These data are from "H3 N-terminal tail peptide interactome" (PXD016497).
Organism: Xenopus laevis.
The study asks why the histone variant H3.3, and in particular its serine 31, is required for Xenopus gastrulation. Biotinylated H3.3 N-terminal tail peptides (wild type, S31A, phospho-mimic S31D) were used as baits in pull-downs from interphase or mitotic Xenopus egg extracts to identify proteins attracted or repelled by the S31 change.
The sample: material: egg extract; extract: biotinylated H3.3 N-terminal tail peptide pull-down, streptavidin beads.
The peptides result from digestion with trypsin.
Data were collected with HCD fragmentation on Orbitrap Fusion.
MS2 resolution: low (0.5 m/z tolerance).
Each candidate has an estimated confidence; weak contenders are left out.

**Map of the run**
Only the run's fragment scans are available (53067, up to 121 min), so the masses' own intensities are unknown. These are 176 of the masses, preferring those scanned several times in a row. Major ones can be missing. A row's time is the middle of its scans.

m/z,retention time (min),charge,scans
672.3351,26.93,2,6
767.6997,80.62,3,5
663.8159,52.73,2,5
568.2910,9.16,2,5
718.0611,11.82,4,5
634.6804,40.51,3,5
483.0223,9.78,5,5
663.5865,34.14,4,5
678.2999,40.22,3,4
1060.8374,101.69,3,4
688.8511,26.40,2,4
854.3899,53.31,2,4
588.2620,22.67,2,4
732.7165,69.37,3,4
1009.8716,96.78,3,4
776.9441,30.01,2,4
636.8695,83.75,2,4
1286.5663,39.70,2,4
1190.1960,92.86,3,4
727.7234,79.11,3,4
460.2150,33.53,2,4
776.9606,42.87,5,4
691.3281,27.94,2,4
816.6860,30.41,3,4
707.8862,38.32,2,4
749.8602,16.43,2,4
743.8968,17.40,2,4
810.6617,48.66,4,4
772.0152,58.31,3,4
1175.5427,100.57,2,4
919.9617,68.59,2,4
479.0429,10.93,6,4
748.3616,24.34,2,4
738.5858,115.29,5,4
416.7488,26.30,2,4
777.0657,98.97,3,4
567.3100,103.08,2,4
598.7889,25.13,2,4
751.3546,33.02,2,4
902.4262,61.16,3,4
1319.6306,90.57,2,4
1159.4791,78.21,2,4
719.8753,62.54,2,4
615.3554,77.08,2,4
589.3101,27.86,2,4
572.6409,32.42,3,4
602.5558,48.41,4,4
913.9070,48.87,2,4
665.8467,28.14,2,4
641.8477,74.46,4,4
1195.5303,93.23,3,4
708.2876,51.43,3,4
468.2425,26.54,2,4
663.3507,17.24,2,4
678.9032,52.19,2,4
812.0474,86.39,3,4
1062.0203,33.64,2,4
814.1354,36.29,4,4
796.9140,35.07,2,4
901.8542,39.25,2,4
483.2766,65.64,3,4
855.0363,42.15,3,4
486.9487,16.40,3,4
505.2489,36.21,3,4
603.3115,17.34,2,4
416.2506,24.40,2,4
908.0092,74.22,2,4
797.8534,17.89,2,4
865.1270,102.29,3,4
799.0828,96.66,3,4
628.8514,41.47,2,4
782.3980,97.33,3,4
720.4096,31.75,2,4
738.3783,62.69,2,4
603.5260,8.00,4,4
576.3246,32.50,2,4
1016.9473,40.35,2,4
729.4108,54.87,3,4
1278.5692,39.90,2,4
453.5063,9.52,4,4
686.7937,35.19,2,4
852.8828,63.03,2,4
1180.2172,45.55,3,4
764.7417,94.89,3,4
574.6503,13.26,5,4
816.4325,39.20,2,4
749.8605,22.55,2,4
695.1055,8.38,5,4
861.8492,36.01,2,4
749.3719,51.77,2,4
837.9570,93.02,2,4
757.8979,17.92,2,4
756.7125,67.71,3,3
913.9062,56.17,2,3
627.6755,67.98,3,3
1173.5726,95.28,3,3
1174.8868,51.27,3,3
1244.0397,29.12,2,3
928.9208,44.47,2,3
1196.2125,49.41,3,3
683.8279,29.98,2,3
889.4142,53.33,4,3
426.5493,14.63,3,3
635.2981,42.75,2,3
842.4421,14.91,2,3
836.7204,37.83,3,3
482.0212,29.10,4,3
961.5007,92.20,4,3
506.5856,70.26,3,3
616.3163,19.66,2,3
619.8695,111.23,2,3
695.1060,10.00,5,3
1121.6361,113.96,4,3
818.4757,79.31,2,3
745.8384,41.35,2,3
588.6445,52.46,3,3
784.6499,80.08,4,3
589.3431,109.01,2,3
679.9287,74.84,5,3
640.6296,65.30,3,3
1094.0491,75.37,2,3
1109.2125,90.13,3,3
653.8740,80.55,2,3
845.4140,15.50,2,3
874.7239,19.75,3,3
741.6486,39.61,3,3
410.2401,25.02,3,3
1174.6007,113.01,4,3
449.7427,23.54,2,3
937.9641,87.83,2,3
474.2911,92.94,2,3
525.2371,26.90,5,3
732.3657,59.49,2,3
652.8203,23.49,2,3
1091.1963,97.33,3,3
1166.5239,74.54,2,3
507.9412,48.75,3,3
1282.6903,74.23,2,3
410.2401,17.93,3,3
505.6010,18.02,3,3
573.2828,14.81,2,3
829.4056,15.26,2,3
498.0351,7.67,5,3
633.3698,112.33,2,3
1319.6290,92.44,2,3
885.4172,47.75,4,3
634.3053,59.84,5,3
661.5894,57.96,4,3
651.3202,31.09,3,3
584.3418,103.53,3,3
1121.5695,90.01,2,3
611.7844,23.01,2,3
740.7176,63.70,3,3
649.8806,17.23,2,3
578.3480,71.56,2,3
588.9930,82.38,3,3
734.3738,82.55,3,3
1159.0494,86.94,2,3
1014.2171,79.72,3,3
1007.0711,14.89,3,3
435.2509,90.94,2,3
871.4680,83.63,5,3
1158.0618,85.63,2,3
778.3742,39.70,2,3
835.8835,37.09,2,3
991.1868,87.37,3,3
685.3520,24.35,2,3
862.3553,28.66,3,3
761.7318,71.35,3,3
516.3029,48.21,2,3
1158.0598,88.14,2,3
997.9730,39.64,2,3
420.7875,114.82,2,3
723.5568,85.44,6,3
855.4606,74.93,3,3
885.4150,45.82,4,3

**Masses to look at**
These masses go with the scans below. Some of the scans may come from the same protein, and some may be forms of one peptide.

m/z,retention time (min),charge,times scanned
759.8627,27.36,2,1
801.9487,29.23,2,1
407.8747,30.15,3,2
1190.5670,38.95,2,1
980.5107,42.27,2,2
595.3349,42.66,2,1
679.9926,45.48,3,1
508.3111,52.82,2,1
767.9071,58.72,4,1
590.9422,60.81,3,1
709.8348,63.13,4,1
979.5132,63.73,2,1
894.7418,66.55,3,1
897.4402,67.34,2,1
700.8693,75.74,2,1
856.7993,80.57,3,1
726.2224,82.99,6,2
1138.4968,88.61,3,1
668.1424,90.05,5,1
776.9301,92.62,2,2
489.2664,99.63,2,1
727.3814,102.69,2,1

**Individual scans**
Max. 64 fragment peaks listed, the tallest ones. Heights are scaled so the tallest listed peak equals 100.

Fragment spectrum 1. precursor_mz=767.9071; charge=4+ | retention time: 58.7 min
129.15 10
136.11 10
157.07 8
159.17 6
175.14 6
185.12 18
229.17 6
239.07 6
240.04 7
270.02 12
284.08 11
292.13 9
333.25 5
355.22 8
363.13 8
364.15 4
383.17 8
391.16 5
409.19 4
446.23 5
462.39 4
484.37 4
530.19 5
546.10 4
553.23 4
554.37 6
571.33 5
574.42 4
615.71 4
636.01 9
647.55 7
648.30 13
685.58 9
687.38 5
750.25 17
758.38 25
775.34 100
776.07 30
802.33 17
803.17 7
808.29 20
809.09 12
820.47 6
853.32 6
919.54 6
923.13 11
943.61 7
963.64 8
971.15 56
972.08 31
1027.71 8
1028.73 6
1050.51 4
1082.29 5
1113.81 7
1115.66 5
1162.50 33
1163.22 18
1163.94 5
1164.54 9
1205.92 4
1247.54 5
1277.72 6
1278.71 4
Assigned peaks:
- 775.34: y21^3
- 971.15: y17^2
- 1162.50: y21^2
- 808.29: y14^2
- 185.12: b2
- 648.30: y17^3
- 284.08: b3
- 923.13: y16^2
- 136.11: imm Y
- 636.01: y11^2
- 157.07: a2 or y1-18
- 355.22: y6^2
- 943.61: y8
- 175.14: y1
- 553.23: y5
Call: AIVYQAVPGDLPTQ(+0.98)DTKPTEAYRPPALR, 0.50; or AIVYQ(+0.98)AVPGDLPTQDTKPTEAYRPPALR, 0.40
Source protein: Eukaryotic translation initiation factor 2A (eif2a.L, A0A1L8GAF3)

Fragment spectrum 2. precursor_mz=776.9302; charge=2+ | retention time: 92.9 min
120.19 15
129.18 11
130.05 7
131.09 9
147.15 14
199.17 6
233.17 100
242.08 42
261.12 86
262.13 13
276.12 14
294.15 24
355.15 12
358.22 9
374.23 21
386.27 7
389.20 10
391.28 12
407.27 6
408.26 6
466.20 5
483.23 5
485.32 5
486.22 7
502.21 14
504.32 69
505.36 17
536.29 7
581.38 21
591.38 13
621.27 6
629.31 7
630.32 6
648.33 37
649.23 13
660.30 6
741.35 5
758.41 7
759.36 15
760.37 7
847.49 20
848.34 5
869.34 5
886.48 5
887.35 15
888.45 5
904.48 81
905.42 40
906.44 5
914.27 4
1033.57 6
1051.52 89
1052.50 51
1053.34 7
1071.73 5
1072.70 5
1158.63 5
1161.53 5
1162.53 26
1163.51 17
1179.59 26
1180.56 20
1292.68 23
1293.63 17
Assigned peaks: none
Call: unidentified

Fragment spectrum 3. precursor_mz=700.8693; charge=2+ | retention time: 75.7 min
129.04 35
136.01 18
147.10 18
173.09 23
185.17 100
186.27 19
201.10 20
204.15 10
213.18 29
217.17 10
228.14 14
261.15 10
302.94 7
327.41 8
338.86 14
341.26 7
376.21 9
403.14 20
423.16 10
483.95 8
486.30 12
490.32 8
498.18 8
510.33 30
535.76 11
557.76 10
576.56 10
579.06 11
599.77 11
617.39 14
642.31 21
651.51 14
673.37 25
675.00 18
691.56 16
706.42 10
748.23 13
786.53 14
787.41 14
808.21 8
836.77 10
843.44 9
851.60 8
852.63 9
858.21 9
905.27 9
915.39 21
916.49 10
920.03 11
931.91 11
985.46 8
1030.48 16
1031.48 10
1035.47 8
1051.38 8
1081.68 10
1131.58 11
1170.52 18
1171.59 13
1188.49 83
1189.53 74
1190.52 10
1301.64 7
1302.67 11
Assigned peaks:
- 185.17: a2
- 1188.49: y10
- 1189.53: y10+i
- 129.04: y1-18
- 510.33: y4
- 213.18: b2
- 673.37: y5
- 915.39: y7
- 136.01: imm Y
- 147.10: y1
- 1030.48: y8
- 651.51: y11^2
- 786.53: y6
- 486.30: b5
- 1131.58: y9
- 1031.48: y8+i
- 423.16: y3
- 916.49: y7+i
- 1301.64: y11
Call: VLGTDELYSYLK, 0.99
Source protein: non-specific serine/threonine protein kinase (csnk2a2.S, A0A1L8GF13)

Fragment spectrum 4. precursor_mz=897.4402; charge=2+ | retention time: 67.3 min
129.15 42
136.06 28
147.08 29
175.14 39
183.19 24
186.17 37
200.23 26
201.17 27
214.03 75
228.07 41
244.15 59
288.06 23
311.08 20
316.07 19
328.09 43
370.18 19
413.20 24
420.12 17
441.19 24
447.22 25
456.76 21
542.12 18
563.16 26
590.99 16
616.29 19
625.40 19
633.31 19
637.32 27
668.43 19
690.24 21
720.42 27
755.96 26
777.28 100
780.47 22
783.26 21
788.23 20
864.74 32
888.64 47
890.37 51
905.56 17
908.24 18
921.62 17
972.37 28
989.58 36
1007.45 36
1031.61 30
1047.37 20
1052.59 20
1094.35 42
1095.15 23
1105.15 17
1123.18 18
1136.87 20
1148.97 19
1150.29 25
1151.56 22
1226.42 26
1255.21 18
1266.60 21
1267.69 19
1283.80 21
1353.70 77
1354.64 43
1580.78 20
Assigned peaks:
- 1353.70: y12
- 214.03: b2
- 244.15: y2
- 888.64: p-18^2
- 328.09: b3
- 1354.64: y12+i
- 129.15: y1-18
- 186.17: a2
- 1007.45: y9
- 147.08: y1
- 972.37: b9-17
- 563.16: y5
- 447.22: y8^2
- 441.19: b4
- 413.20: a4
- 1266.60: y11
- 311.08: b3-17
- 1580.78: y14
- 668.43: y12-18^2
- 1267.69: y11+i
Call: NVNISMQDSELFTAPK, 0.99
Source protein: Putative elongator complex protein 1 (elp1, Q2TAQ1)

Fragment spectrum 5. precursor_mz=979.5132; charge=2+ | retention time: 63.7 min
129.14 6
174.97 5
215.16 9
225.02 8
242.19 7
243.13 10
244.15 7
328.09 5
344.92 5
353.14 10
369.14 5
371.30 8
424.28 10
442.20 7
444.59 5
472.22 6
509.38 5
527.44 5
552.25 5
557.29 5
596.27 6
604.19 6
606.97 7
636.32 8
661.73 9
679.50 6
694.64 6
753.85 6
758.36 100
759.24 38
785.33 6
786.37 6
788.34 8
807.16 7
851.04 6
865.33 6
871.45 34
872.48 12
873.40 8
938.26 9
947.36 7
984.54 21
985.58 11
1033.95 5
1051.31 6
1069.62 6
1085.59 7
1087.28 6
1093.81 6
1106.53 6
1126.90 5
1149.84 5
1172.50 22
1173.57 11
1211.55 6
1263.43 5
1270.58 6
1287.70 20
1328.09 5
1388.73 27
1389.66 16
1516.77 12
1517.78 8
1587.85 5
Assigned peaks:
- 758.36: y8
- 759.24: y8+i
- 871.45: y9
- 1388.73: y14
- 1172.50: y12 or a11
- 984.54: y10
- 1287.70: y13
- 1389.66: y14+i
- 872.48: y9+i
- 1516.77: y15
- 985.58: y10+i
- 353.14: b3-18
- 243.13: b2
- 424.28: b4-18
- 215.16: a2
- 1517.78: y15+i
- 371.30: b3
- 225.02: b2-18
- 873.40: b8
- 442.20: b4
- 1085.59: y11
- 786.37: b7
- 604.19: y6
- 1270.58: y13-17
- 1069.62: b10-18
- 1587.85: y16
- 552.25: b5-18
- 174.97: y1
Call: ELQAQTDSTLLPGSLSAAR, 0.99
Source protein: non-specific serine/threonine protein kinase (csnk2a2.S, A0A1L8GF13)

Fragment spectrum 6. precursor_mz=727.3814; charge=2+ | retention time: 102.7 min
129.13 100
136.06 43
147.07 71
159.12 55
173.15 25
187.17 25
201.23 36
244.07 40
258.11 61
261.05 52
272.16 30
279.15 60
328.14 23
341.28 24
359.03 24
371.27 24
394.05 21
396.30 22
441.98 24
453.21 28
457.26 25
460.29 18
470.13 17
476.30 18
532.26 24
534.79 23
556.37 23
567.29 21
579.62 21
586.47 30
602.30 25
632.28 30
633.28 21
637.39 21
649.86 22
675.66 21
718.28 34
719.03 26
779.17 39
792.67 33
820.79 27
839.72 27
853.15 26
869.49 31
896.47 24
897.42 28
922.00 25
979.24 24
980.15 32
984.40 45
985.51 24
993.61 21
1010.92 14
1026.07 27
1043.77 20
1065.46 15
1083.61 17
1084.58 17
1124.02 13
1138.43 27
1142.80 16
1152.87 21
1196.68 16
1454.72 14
Assigned peaks:
- 129.13: y1-18
- 147.07: y1
- 258.11: b2
- 984.40: y8
- 136.06: imm Y
- 718.28: p-18^2
- 869.49: y7
- 453.21: b4-17
- 457.26: y3
- 985.51: y8+i
- 371.27: b3
- 567.29: b5-18
- 470.13: b4
- 1083.61: y9
- 1196.68: y10
Call: QELVDALVEYFK, 0.99
Source protein: DNA helicase (xrcc6.L, Q6AZR6)

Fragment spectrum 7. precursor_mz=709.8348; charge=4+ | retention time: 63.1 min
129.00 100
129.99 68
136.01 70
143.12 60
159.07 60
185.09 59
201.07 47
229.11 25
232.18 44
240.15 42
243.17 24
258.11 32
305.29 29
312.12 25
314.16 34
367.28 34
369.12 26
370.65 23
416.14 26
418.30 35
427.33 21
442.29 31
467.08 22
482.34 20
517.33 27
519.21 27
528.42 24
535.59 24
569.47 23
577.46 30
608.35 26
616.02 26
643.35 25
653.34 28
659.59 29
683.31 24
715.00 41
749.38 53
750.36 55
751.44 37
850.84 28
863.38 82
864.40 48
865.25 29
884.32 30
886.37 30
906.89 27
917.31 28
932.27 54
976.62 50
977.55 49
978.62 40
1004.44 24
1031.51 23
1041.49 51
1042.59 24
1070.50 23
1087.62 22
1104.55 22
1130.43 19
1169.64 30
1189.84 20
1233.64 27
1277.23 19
Assigned peaks: none
Call: no confident match

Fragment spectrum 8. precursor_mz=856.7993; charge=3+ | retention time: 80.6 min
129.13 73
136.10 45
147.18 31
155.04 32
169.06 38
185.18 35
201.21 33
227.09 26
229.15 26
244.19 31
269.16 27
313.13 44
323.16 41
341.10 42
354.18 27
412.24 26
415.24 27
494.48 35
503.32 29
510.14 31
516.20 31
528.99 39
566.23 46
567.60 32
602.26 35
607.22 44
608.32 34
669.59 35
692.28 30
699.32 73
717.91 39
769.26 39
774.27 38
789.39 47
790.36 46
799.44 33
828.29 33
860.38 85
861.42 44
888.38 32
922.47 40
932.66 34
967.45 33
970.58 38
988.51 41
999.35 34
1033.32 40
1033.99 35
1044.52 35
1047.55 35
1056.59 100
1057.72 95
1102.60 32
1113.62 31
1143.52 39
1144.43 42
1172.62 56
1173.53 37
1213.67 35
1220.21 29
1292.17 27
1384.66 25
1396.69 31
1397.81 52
Assigned peaks:
- 1056.59: y11
- 860.38: y9
- 699.32: y15^2
- 1172.62: b11
- 789.39: y8
- 136.10: imm Y
- 607.22: b5
- 861.42: y9+i
- 988.51: b9
- 1143.52: y12
- 1173.53: b11+i
- 1396.69: y15
- 244.19: b2
- 516.20: y5
- 227.09: b2-17
Call: DKYSLPGNLLAPGVSPVASSVGVGQR, 0.90
Source protein: Transcription factor Sox-3-A (sox3-a, P55863)

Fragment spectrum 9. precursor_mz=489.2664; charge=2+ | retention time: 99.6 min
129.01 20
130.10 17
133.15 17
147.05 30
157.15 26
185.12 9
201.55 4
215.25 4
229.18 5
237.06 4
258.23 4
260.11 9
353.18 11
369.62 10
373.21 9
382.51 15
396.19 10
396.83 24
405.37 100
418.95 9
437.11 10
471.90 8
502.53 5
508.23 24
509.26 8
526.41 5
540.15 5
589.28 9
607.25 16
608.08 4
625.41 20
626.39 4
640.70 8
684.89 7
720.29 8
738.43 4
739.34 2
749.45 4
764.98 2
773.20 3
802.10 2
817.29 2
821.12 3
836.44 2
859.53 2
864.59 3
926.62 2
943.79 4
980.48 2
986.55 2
Assigned peaks: none
Call: no reliable match

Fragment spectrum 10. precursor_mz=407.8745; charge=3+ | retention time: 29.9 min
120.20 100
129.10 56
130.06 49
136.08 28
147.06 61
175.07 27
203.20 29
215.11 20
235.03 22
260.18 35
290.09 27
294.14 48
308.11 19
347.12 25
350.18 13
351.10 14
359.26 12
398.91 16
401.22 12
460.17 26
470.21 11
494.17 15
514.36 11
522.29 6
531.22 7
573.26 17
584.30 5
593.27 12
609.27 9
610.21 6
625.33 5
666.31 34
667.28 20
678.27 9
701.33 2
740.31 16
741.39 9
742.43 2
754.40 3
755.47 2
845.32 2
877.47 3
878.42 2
Assigned peaks: none
Call: unidentified

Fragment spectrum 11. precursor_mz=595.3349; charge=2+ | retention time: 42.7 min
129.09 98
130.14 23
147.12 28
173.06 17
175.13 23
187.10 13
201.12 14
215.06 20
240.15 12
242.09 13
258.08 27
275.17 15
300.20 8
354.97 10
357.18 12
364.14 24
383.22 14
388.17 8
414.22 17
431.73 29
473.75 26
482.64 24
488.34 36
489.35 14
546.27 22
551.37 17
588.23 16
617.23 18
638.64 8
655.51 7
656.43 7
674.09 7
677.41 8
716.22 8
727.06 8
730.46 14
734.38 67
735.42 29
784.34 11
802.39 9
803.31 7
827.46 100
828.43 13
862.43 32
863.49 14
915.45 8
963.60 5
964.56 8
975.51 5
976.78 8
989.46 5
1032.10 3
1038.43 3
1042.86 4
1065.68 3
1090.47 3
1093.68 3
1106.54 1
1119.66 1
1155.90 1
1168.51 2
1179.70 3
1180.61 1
Assigned peaks:
- 129.09: y1-18
- 734.38: y7
- 488.34: y9^2
- 862.43: y8
- 431.73: y8^2
- 735.42: y7+i
- 147.12: y1
- 258.08: y2-17
- 546.27: y5
- 215.06: b2
- 275.17: y2
- 863.49: y8+i
- 187.10: a2
- 784.34: b8-18
- 802.39: b8
- 300.20: a3
- 388.17: y3
- 677.41: y6
- 915.45: b9
- 975.51: y9
- 1090.47: y10
Call: VDIKGMGTIQK, 0.99
Source protein: Large ribosomal subunit protein eL21 (rpl21.L, Q7SZB3)

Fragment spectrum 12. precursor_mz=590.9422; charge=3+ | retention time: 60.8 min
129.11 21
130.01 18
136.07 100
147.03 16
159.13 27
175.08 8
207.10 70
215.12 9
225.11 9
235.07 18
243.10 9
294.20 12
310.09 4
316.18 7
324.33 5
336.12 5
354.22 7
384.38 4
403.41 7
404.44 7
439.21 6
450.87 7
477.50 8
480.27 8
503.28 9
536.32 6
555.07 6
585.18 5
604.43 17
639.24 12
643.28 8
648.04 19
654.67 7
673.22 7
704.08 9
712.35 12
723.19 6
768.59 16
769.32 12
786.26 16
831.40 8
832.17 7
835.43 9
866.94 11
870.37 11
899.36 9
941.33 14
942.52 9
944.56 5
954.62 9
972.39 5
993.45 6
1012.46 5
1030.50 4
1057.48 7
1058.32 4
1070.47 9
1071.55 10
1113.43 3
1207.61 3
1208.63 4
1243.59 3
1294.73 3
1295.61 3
Assigned peaks:
- 136.07: imm Y
- 207.10: a2
- 159.13: imm W
- 129.11: y1-18
- 648.04: y10^2
- 235.07: b2
- 604.43: y9^2
- 147.03: y1
- 941.33: y7
- 712.35: y11^2
- 639.24: y10-17^2 or y10-18^2
- 769.32: y12^2
- 294.20: y2
- 870.37: y6
- 1070.47: y8
- 942.52: y7+i
- 480.27: y3
- 723.19: y5
- 1030.50: b9-18
- 1207.61: y9
Call: AYLESHEAFNEWFK, 0.99
Source protein: Nuclear pore complex protein (nup107.S, A0A8J0UTW4)

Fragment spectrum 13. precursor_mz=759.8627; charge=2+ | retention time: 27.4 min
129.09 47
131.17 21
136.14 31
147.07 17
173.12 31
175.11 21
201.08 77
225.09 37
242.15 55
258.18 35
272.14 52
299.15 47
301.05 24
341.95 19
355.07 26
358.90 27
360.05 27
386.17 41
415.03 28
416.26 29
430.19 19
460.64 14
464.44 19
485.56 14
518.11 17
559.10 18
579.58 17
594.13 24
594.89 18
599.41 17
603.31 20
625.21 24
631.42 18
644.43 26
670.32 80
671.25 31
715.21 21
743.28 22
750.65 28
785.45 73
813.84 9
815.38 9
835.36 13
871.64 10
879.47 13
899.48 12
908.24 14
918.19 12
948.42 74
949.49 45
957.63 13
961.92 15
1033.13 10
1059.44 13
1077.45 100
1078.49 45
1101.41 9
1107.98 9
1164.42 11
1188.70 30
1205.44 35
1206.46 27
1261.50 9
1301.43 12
Assigned peaks:
- 1077.45: y9
- 670.32: y6
- 201.08: b2
- 948.42: y8
- 785.45: y7
- 272.14: y2
- 949.49: y8+i
- 1078.49: y9+i
- 386.17: y3
- 1205.44: y10
- 173.12: a2
- 136.14: imm Y
- 671.25: y6+i
- 750.65: p-18^2
- 1206.46: y10+i
- 175.11: y1
- 603.31: y10^2
- 1059.44: y9-18
Call: AELQEYDGVQNPR, 0.99
Source protein: Membrane-associated progesterone receptor component 1 (pgrmc1.L, Q6GQL5)

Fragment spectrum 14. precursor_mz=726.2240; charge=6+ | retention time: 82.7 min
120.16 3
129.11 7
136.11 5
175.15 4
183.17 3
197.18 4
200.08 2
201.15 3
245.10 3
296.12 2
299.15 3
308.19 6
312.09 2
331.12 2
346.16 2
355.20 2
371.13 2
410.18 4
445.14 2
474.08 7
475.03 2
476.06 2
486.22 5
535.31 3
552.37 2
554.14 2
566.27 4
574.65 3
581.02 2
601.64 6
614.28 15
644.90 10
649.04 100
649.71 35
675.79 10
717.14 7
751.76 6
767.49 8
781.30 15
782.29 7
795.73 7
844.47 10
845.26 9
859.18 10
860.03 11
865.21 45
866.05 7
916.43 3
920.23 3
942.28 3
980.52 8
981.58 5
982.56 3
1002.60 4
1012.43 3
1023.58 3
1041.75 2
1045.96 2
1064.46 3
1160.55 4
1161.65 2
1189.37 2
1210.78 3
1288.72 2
Assigned peaks: none
Call: unassigned

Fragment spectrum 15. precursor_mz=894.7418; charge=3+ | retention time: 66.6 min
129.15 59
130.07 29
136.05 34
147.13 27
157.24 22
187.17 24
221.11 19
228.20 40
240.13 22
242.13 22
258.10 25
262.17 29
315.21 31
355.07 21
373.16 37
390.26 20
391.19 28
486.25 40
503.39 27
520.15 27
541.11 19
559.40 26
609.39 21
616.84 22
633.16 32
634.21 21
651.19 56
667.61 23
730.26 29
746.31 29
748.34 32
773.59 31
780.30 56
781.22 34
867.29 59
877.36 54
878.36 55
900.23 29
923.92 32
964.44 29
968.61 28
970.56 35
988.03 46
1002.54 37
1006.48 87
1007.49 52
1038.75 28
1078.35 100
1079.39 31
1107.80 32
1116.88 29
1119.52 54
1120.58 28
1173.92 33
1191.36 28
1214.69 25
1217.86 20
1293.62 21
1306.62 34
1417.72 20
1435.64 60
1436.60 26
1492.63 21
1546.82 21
Assigned peaks:
- 1078.35: y9
- 1006.48: b9
- 1435.64: y12
- 129.15: y1-18
- 651.19: y5
- 780.30: y6
- 878.36: b8
- 1119.52: b10
- 1007.49: b9+i
- 1306.62: y11
- 781.22: y6+i
- 1079.39: y9+i
- 964.44: y8
- 746.31: b13^2
- 262.17: y2
- 391.19: y3
- 1120.58: b10+i
- 520.15: y4
- 147.13: y1
- 1436.60: y12+i
- 258.10: b2
- 240.13: b2-18
- 390.26: b7^2
Call: KEEMSSSVQLQEDINAIEMEEDK, 0.99
Source protein: RNA-binding protein 25 (rbm25.S, Q08B25)

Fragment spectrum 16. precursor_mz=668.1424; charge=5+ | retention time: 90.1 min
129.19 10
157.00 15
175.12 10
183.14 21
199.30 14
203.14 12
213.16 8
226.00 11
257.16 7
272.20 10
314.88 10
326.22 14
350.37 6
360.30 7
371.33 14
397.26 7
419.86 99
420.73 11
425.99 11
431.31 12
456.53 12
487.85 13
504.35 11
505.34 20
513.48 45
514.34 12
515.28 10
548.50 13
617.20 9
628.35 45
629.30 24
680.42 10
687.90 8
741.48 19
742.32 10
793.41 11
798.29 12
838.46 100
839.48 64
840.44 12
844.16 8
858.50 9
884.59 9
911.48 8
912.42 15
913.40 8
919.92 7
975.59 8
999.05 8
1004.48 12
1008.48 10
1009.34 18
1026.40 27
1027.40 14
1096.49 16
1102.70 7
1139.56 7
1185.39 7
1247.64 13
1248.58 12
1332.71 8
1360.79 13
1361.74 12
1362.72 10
Assigned peaks:
- 838.46: y7
- 419.86: y7^2
- 839.48: y7+i
- 628.35: y5
- 513.48: y4
- 1026.40: b9
- 629.30: y5+i
- 741.48: y6
- 1009.34: b9-17
- 912.42: b8
- 371.33: y6^2
- 1027.40: b9+i
- 548.50: y10^2
- 798.29: b7
- 203.14: b2
- 514.34: y4+i
- 742.32: y6+i
- 175.12: y1
- 272.20: y2
- 314.88: y5^2
- 1008.48: b9-18 or y9
- 913.40: b8+i
- 1139.56: b10
- 257.16: y4^2
Call: SDTEHNNNNIEEEVRTLFVSGLPIDIKPR, 0.90
Source protein: RNA-binding protein with multiple splicing 2 (rbpms2, Q9YGP5)

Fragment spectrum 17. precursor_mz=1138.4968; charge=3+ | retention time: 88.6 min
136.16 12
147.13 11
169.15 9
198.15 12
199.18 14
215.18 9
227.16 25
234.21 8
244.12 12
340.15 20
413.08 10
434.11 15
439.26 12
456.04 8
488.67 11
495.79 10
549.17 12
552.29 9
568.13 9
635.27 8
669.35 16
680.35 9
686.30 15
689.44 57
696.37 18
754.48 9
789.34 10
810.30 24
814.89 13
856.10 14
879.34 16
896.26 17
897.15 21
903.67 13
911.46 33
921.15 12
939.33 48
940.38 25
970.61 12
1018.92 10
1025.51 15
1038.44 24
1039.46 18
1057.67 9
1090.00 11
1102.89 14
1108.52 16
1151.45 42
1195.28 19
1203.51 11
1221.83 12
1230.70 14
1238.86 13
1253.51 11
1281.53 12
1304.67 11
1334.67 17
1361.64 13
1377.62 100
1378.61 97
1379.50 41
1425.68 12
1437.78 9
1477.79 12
Assigned peaks:
- 1377.62: y12
- 1378.61: y12+i
- 689.44: y12^2
- 939.33: y8
- 1151.45: y10
- 940.38: y8+i
- 810.30: y7
- 1038.44: y9
- 696.37: y6
- 1039.46: y9+i
- 669.35: b7-17
- 434.11: y4
- 686.30: b7
- 1102.89: y19-18^2
- 856.10: b17-98^2
- 549.17: y5
- 147.13: y1
- 1253.51: b24-98^2
- 413.08: b4-17
- 1018.92: b19^2 or b20-98^2
- 234.21: y2
Call: QSVDGKAPLAS(+79.97)GEEEDDEVPELVENFDEASK, 0.85
Source protein: Transcription factor BTF3 (XELAEV_18008152mg, A0A974E2H6)

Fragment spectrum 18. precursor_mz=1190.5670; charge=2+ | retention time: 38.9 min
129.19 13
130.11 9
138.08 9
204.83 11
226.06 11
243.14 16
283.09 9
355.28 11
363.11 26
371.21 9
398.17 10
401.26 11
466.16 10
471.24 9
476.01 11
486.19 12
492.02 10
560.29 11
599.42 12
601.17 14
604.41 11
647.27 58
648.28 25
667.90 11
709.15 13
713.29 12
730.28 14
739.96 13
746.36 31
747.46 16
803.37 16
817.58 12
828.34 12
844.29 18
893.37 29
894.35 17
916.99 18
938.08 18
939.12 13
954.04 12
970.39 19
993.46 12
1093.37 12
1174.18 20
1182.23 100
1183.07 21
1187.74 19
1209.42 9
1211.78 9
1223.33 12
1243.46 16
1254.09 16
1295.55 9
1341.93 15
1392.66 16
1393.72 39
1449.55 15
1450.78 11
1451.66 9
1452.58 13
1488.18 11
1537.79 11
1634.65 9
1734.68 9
Assigned peaks:
- 647.27: y6
- 746.36: y7
- 893.37: y8
- 363.11: y3
- 648.28: y6+i
- 970.39: b9-18
- 844.29: b7
- 894.35: y8+i
- 243.14: b2
- 747.46: y7+i
- 1392.66: y13
- 601.17: b5
- 730.28: b6
- 486.19: b4
- 713.29: b6-17
- 226.06: b2-17
- 1634.65: b15
- 1295.55: y12
Call: NKENDENSGPTTTVFVGNISEK, 0.99
Source protein: RNA-binding protein 25 (rbm25.S, Q08B25)

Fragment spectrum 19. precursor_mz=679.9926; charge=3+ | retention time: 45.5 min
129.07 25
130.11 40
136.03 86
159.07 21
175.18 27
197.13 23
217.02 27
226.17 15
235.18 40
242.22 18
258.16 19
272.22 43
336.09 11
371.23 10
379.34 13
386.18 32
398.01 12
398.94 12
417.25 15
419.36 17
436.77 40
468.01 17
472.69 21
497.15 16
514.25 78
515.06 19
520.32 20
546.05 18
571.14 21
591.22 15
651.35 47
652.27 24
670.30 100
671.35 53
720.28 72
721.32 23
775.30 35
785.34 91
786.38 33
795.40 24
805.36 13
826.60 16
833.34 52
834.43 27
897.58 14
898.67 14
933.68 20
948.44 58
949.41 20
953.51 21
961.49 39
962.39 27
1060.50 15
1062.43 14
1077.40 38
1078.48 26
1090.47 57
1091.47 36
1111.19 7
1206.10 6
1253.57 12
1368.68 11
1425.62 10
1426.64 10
Relative to scan 13, the neutral mass is about 519.25 Da heavier. Recurring here: scan 13's y1, y2, y3, y6, y7, y8 and y9. Moved by the same mass: that scan's b2 to 720.28 (b6 here).
Assigned peaks:
- 670.30: y6
- 785.34: y7
- 136.03: imm Y
- 514.25: y4
- 720.28: b6
- 948.44: y8
- 1090.47: b9
- 671.35: y6+i
- 833.34: b7
- 272.22: y2
- 235.18: a2
- 961.49: b8
- 1077.40: y9
- 1091.47: b9+i
- 786.38: y7+i
- 386.18: y3
- 834.43: b7+i
- 962.39: b8+i
- 175.18: y1
- 1078.48: y9+i
- 721.32: b6+i
- 472.69: b8-17^2 or b8-18^2
- 949.41: y8+i
- 520.32: b4
- 515.06: y4+i
- 546.05: b9^2
- 497.15: y4-17
- 591.22: b5
- 417.25: b7^2
- 805.36: a7
- 1253.57: b10
- 336.09: a3
- 1368.68: b11
- 1425.62: b12
- 1426.64: b12+i
Call: DFTRAELQEYDGVQNPR, 0.99
Source protein: Membrane-associated progesterone receptor component 1 (pgrmc1.L, Q6GQL5)

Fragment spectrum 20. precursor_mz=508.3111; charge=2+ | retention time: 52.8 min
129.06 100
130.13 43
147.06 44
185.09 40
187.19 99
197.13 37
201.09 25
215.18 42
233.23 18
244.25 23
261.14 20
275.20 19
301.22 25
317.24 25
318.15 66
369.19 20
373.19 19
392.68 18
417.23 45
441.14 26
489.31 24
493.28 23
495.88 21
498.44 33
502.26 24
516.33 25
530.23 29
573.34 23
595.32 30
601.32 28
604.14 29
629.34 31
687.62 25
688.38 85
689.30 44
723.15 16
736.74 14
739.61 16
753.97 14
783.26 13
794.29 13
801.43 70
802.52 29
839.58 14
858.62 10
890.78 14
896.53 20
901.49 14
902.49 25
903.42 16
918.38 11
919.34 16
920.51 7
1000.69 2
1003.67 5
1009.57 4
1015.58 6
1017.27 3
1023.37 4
Assigned peaks:
- 129.06: y1-18
- 187.19: a2
- 688.38: y7
- 801.43: y8
- 318.15: y3
- 417.23: y4
- 147.06: y1
- 689.30: y7+i
- 215.18: b2
- 197.13: b2-18
- 530.23: y5
- 802.52: y8+i
- 601.32: y6
- 902.49: y9
- 903.42: y9+i
Call: LTLSALVNGK, 0.98
Source protein: Non-selective voltage-gated ion channel VDAC3 (vdac3.L, A0A8J0UNE0)

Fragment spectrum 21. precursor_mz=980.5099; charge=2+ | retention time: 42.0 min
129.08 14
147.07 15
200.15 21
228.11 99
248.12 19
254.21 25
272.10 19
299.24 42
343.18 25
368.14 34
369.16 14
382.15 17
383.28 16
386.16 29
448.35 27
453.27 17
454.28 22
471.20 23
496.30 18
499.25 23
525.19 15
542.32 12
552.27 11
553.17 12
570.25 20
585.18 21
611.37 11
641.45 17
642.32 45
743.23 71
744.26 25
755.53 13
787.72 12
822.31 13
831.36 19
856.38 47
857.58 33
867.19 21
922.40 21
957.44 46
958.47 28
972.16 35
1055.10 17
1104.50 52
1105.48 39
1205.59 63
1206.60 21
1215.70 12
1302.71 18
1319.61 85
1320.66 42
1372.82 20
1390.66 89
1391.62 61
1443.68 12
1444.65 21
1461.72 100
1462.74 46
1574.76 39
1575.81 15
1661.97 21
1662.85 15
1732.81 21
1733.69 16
Assigned peaks:
- 1461.72: y14
- 228.11: b2
- 1390.66: y13
- 1319.61: y12
- 743.23: y7
- 1205.59: y11
- 1391.62: y13+i
- 1104.50: y10
- 856.38: y8 or b9
- 957.44: y9
- 1462.74: y14+i
- 642.32: y6
- 1320.66: y12+i
- 299.24: b3
- 1574.76: y15
- 1105.48: y10+i
- 368.14: b4-18
- 386.16: b4
- 958.47: y9+i
- 448.35: y4
- 744.26: y7+i
- 499.25: b5
- 471.20: a5
- 1206.60: y11+i
- 1732.81: y17
- 867.19: y17^2
- 1661.97: y16
- 1444.65: y14-17
- 200.15: a2
- 585.18: y5
- 570.25: b6
- 248.12: y2
- 831.36: y16^2
- 641.45: b7
- 1733.69: y17+i
- 147.07: y1
- 1662.85: y16+i
- 1575.81: y15+i
- 129.08: y1-18
- 755.53: b8
- 553.17: b6-17
- 542.32: a6
- 1443.68: y14-18
- 552.27: b6-18
Call: VQASLAANTFTITGHAETK, 0.99
Source protein: Transcription factor BTF3 (XELAEV_18008152mg, A0A974E2H6)

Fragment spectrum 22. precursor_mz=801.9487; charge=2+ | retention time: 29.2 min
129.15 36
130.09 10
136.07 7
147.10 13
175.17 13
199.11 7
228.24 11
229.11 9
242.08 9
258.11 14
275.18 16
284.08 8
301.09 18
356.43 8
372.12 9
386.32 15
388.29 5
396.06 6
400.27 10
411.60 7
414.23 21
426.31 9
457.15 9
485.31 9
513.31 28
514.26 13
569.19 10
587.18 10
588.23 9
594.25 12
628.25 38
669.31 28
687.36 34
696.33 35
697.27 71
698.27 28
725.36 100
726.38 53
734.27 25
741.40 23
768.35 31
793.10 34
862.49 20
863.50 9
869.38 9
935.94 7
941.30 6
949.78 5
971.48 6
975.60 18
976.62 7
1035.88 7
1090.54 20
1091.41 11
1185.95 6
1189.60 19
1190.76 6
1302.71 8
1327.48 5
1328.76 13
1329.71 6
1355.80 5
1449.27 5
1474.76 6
Relative to scan 11, this peptide measures about 413.23 Da heavier. The peaks in common include that scan's y1, y2, y3, y7, y8, y9 and y10. Shifted by that mass: that scan's b2 to 628.25 (b6 here), b9 to 1328.76 (b13 here).
Assigned peaks:
- 628.25: b6
- 129.15: y1-18
- 793.10: p-18^2
- 513.31: b5
- 734.27: y7
- 741.40: b7
- 414.23: b4
- 862.49: y8
- 1090.54: y10
- 1189.60: y11
- 975.60: y9
- 301.09: b3
- 275.18: y2
- 386.32: a4
- 258.11: y2-17
- 147.10: y1
- 1328.76: b13
- 514.26: b5+i
- 1091.41: y10+i
- 485.31: a5
- 869.38: b8
- 863.50: y8+i
- 1302.71: y12
- 284.08: b3-17
- 976.62: y9+i
- 1329.71: b13+i
- 1190.76: y11+i
- 1474.76: y14
- 388.29: y3
Call: KGDIVDIKGMGTIQK, 0.99
Source protein: Large ribosomal subunit protein eL21 (rpl21.L, Q7SZB3)

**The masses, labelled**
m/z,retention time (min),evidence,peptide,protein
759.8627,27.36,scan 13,AELQEYDGVQNPR,pgrmc1.L
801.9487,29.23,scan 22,KGDIVDIKGMGTIQK,rpl21.L
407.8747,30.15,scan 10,unassigned,-
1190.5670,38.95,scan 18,NKENDENSGPTTTVFVGNISEK,rbm25.S
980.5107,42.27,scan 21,VQASLAANTFTITGHAETK,Transcription factor BTF3 (A0A974E2H6)
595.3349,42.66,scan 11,VDIKGMGTIQK,rpl21.L
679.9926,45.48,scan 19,DFTRAELQEYDGVQNPR,pgrmc1.L
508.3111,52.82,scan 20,LTLSALVNGK,vdac3.L
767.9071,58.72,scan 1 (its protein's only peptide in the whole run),AIVYQAVPGDLPTQ(+0.98)DTKPTEAYRPPALR (site uncertain),eif2a.L (rests on one peptide)
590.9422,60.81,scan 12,AYLESHEAFNEWFK,nup107.S
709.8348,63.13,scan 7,unassigned,-
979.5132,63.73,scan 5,ELQAQTDSTLLPGSLSAAR,csnk2a2.S
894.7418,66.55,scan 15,KEEMSSSVQLQEDINAIEMEEDK,rbm25.S
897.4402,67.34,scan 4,NVNISMQDSELFTAPK,elp1
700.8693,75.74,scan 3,VLGTDELYSYLK,csnk2a2.S
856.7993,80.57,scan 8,DKYSLPGNLLAPGVSPVASSVGVGQR,sox3-a
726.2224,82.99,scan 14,unassigned,-
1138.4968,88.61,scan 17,QSVDGKAPLAS(+79.97)GEEEDDEVPELVENFDEASK,Transcription factor BTF3 (A0A974E2H6)
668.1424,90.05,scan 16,SDTEHNNNNIEEEVRTLFVSGLPIDIKPR,rbpms2
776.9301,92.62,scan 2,unassigned,-
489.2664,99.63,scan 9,unassigned,-
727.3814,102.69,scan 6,QELVDALVEYFK,xrcc6.L

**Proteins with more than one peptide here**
- Scans 3 and 5: 2 peptides of non-specific serine/threonine protein kinase (csnk2a2.S, A0A1L8GF13). These scans cover residues 249-260 and 331-349 of its 349 residues.
- Scans 11 and 22: 2 peptides of Large ribosomal subunit protein eL21 (rpl21.L, Q7SZB3). These scans cover residues 36-50 of its 160 residues.
- Scans 13 and 19: 2 peptides of Membrane-associated progesterone receptor component 1 (pgrmc1.L, Q6GQL5). These scans cover residues 53-69 of its 177 residues.
- Scans 15 and 18: 2 peptides of RNA-binding protein 25 (rbm25.S, Q08B25). These scans cover residues 74-95 and 238-260 of its 814 residues.
- Scans 17 and 21: 2 peptides of Transcription factor BTF3 (XELAEV_18008152mg, A0A974E2H6). These scans cover residues 156-174 and 205-235 of its 239 residues.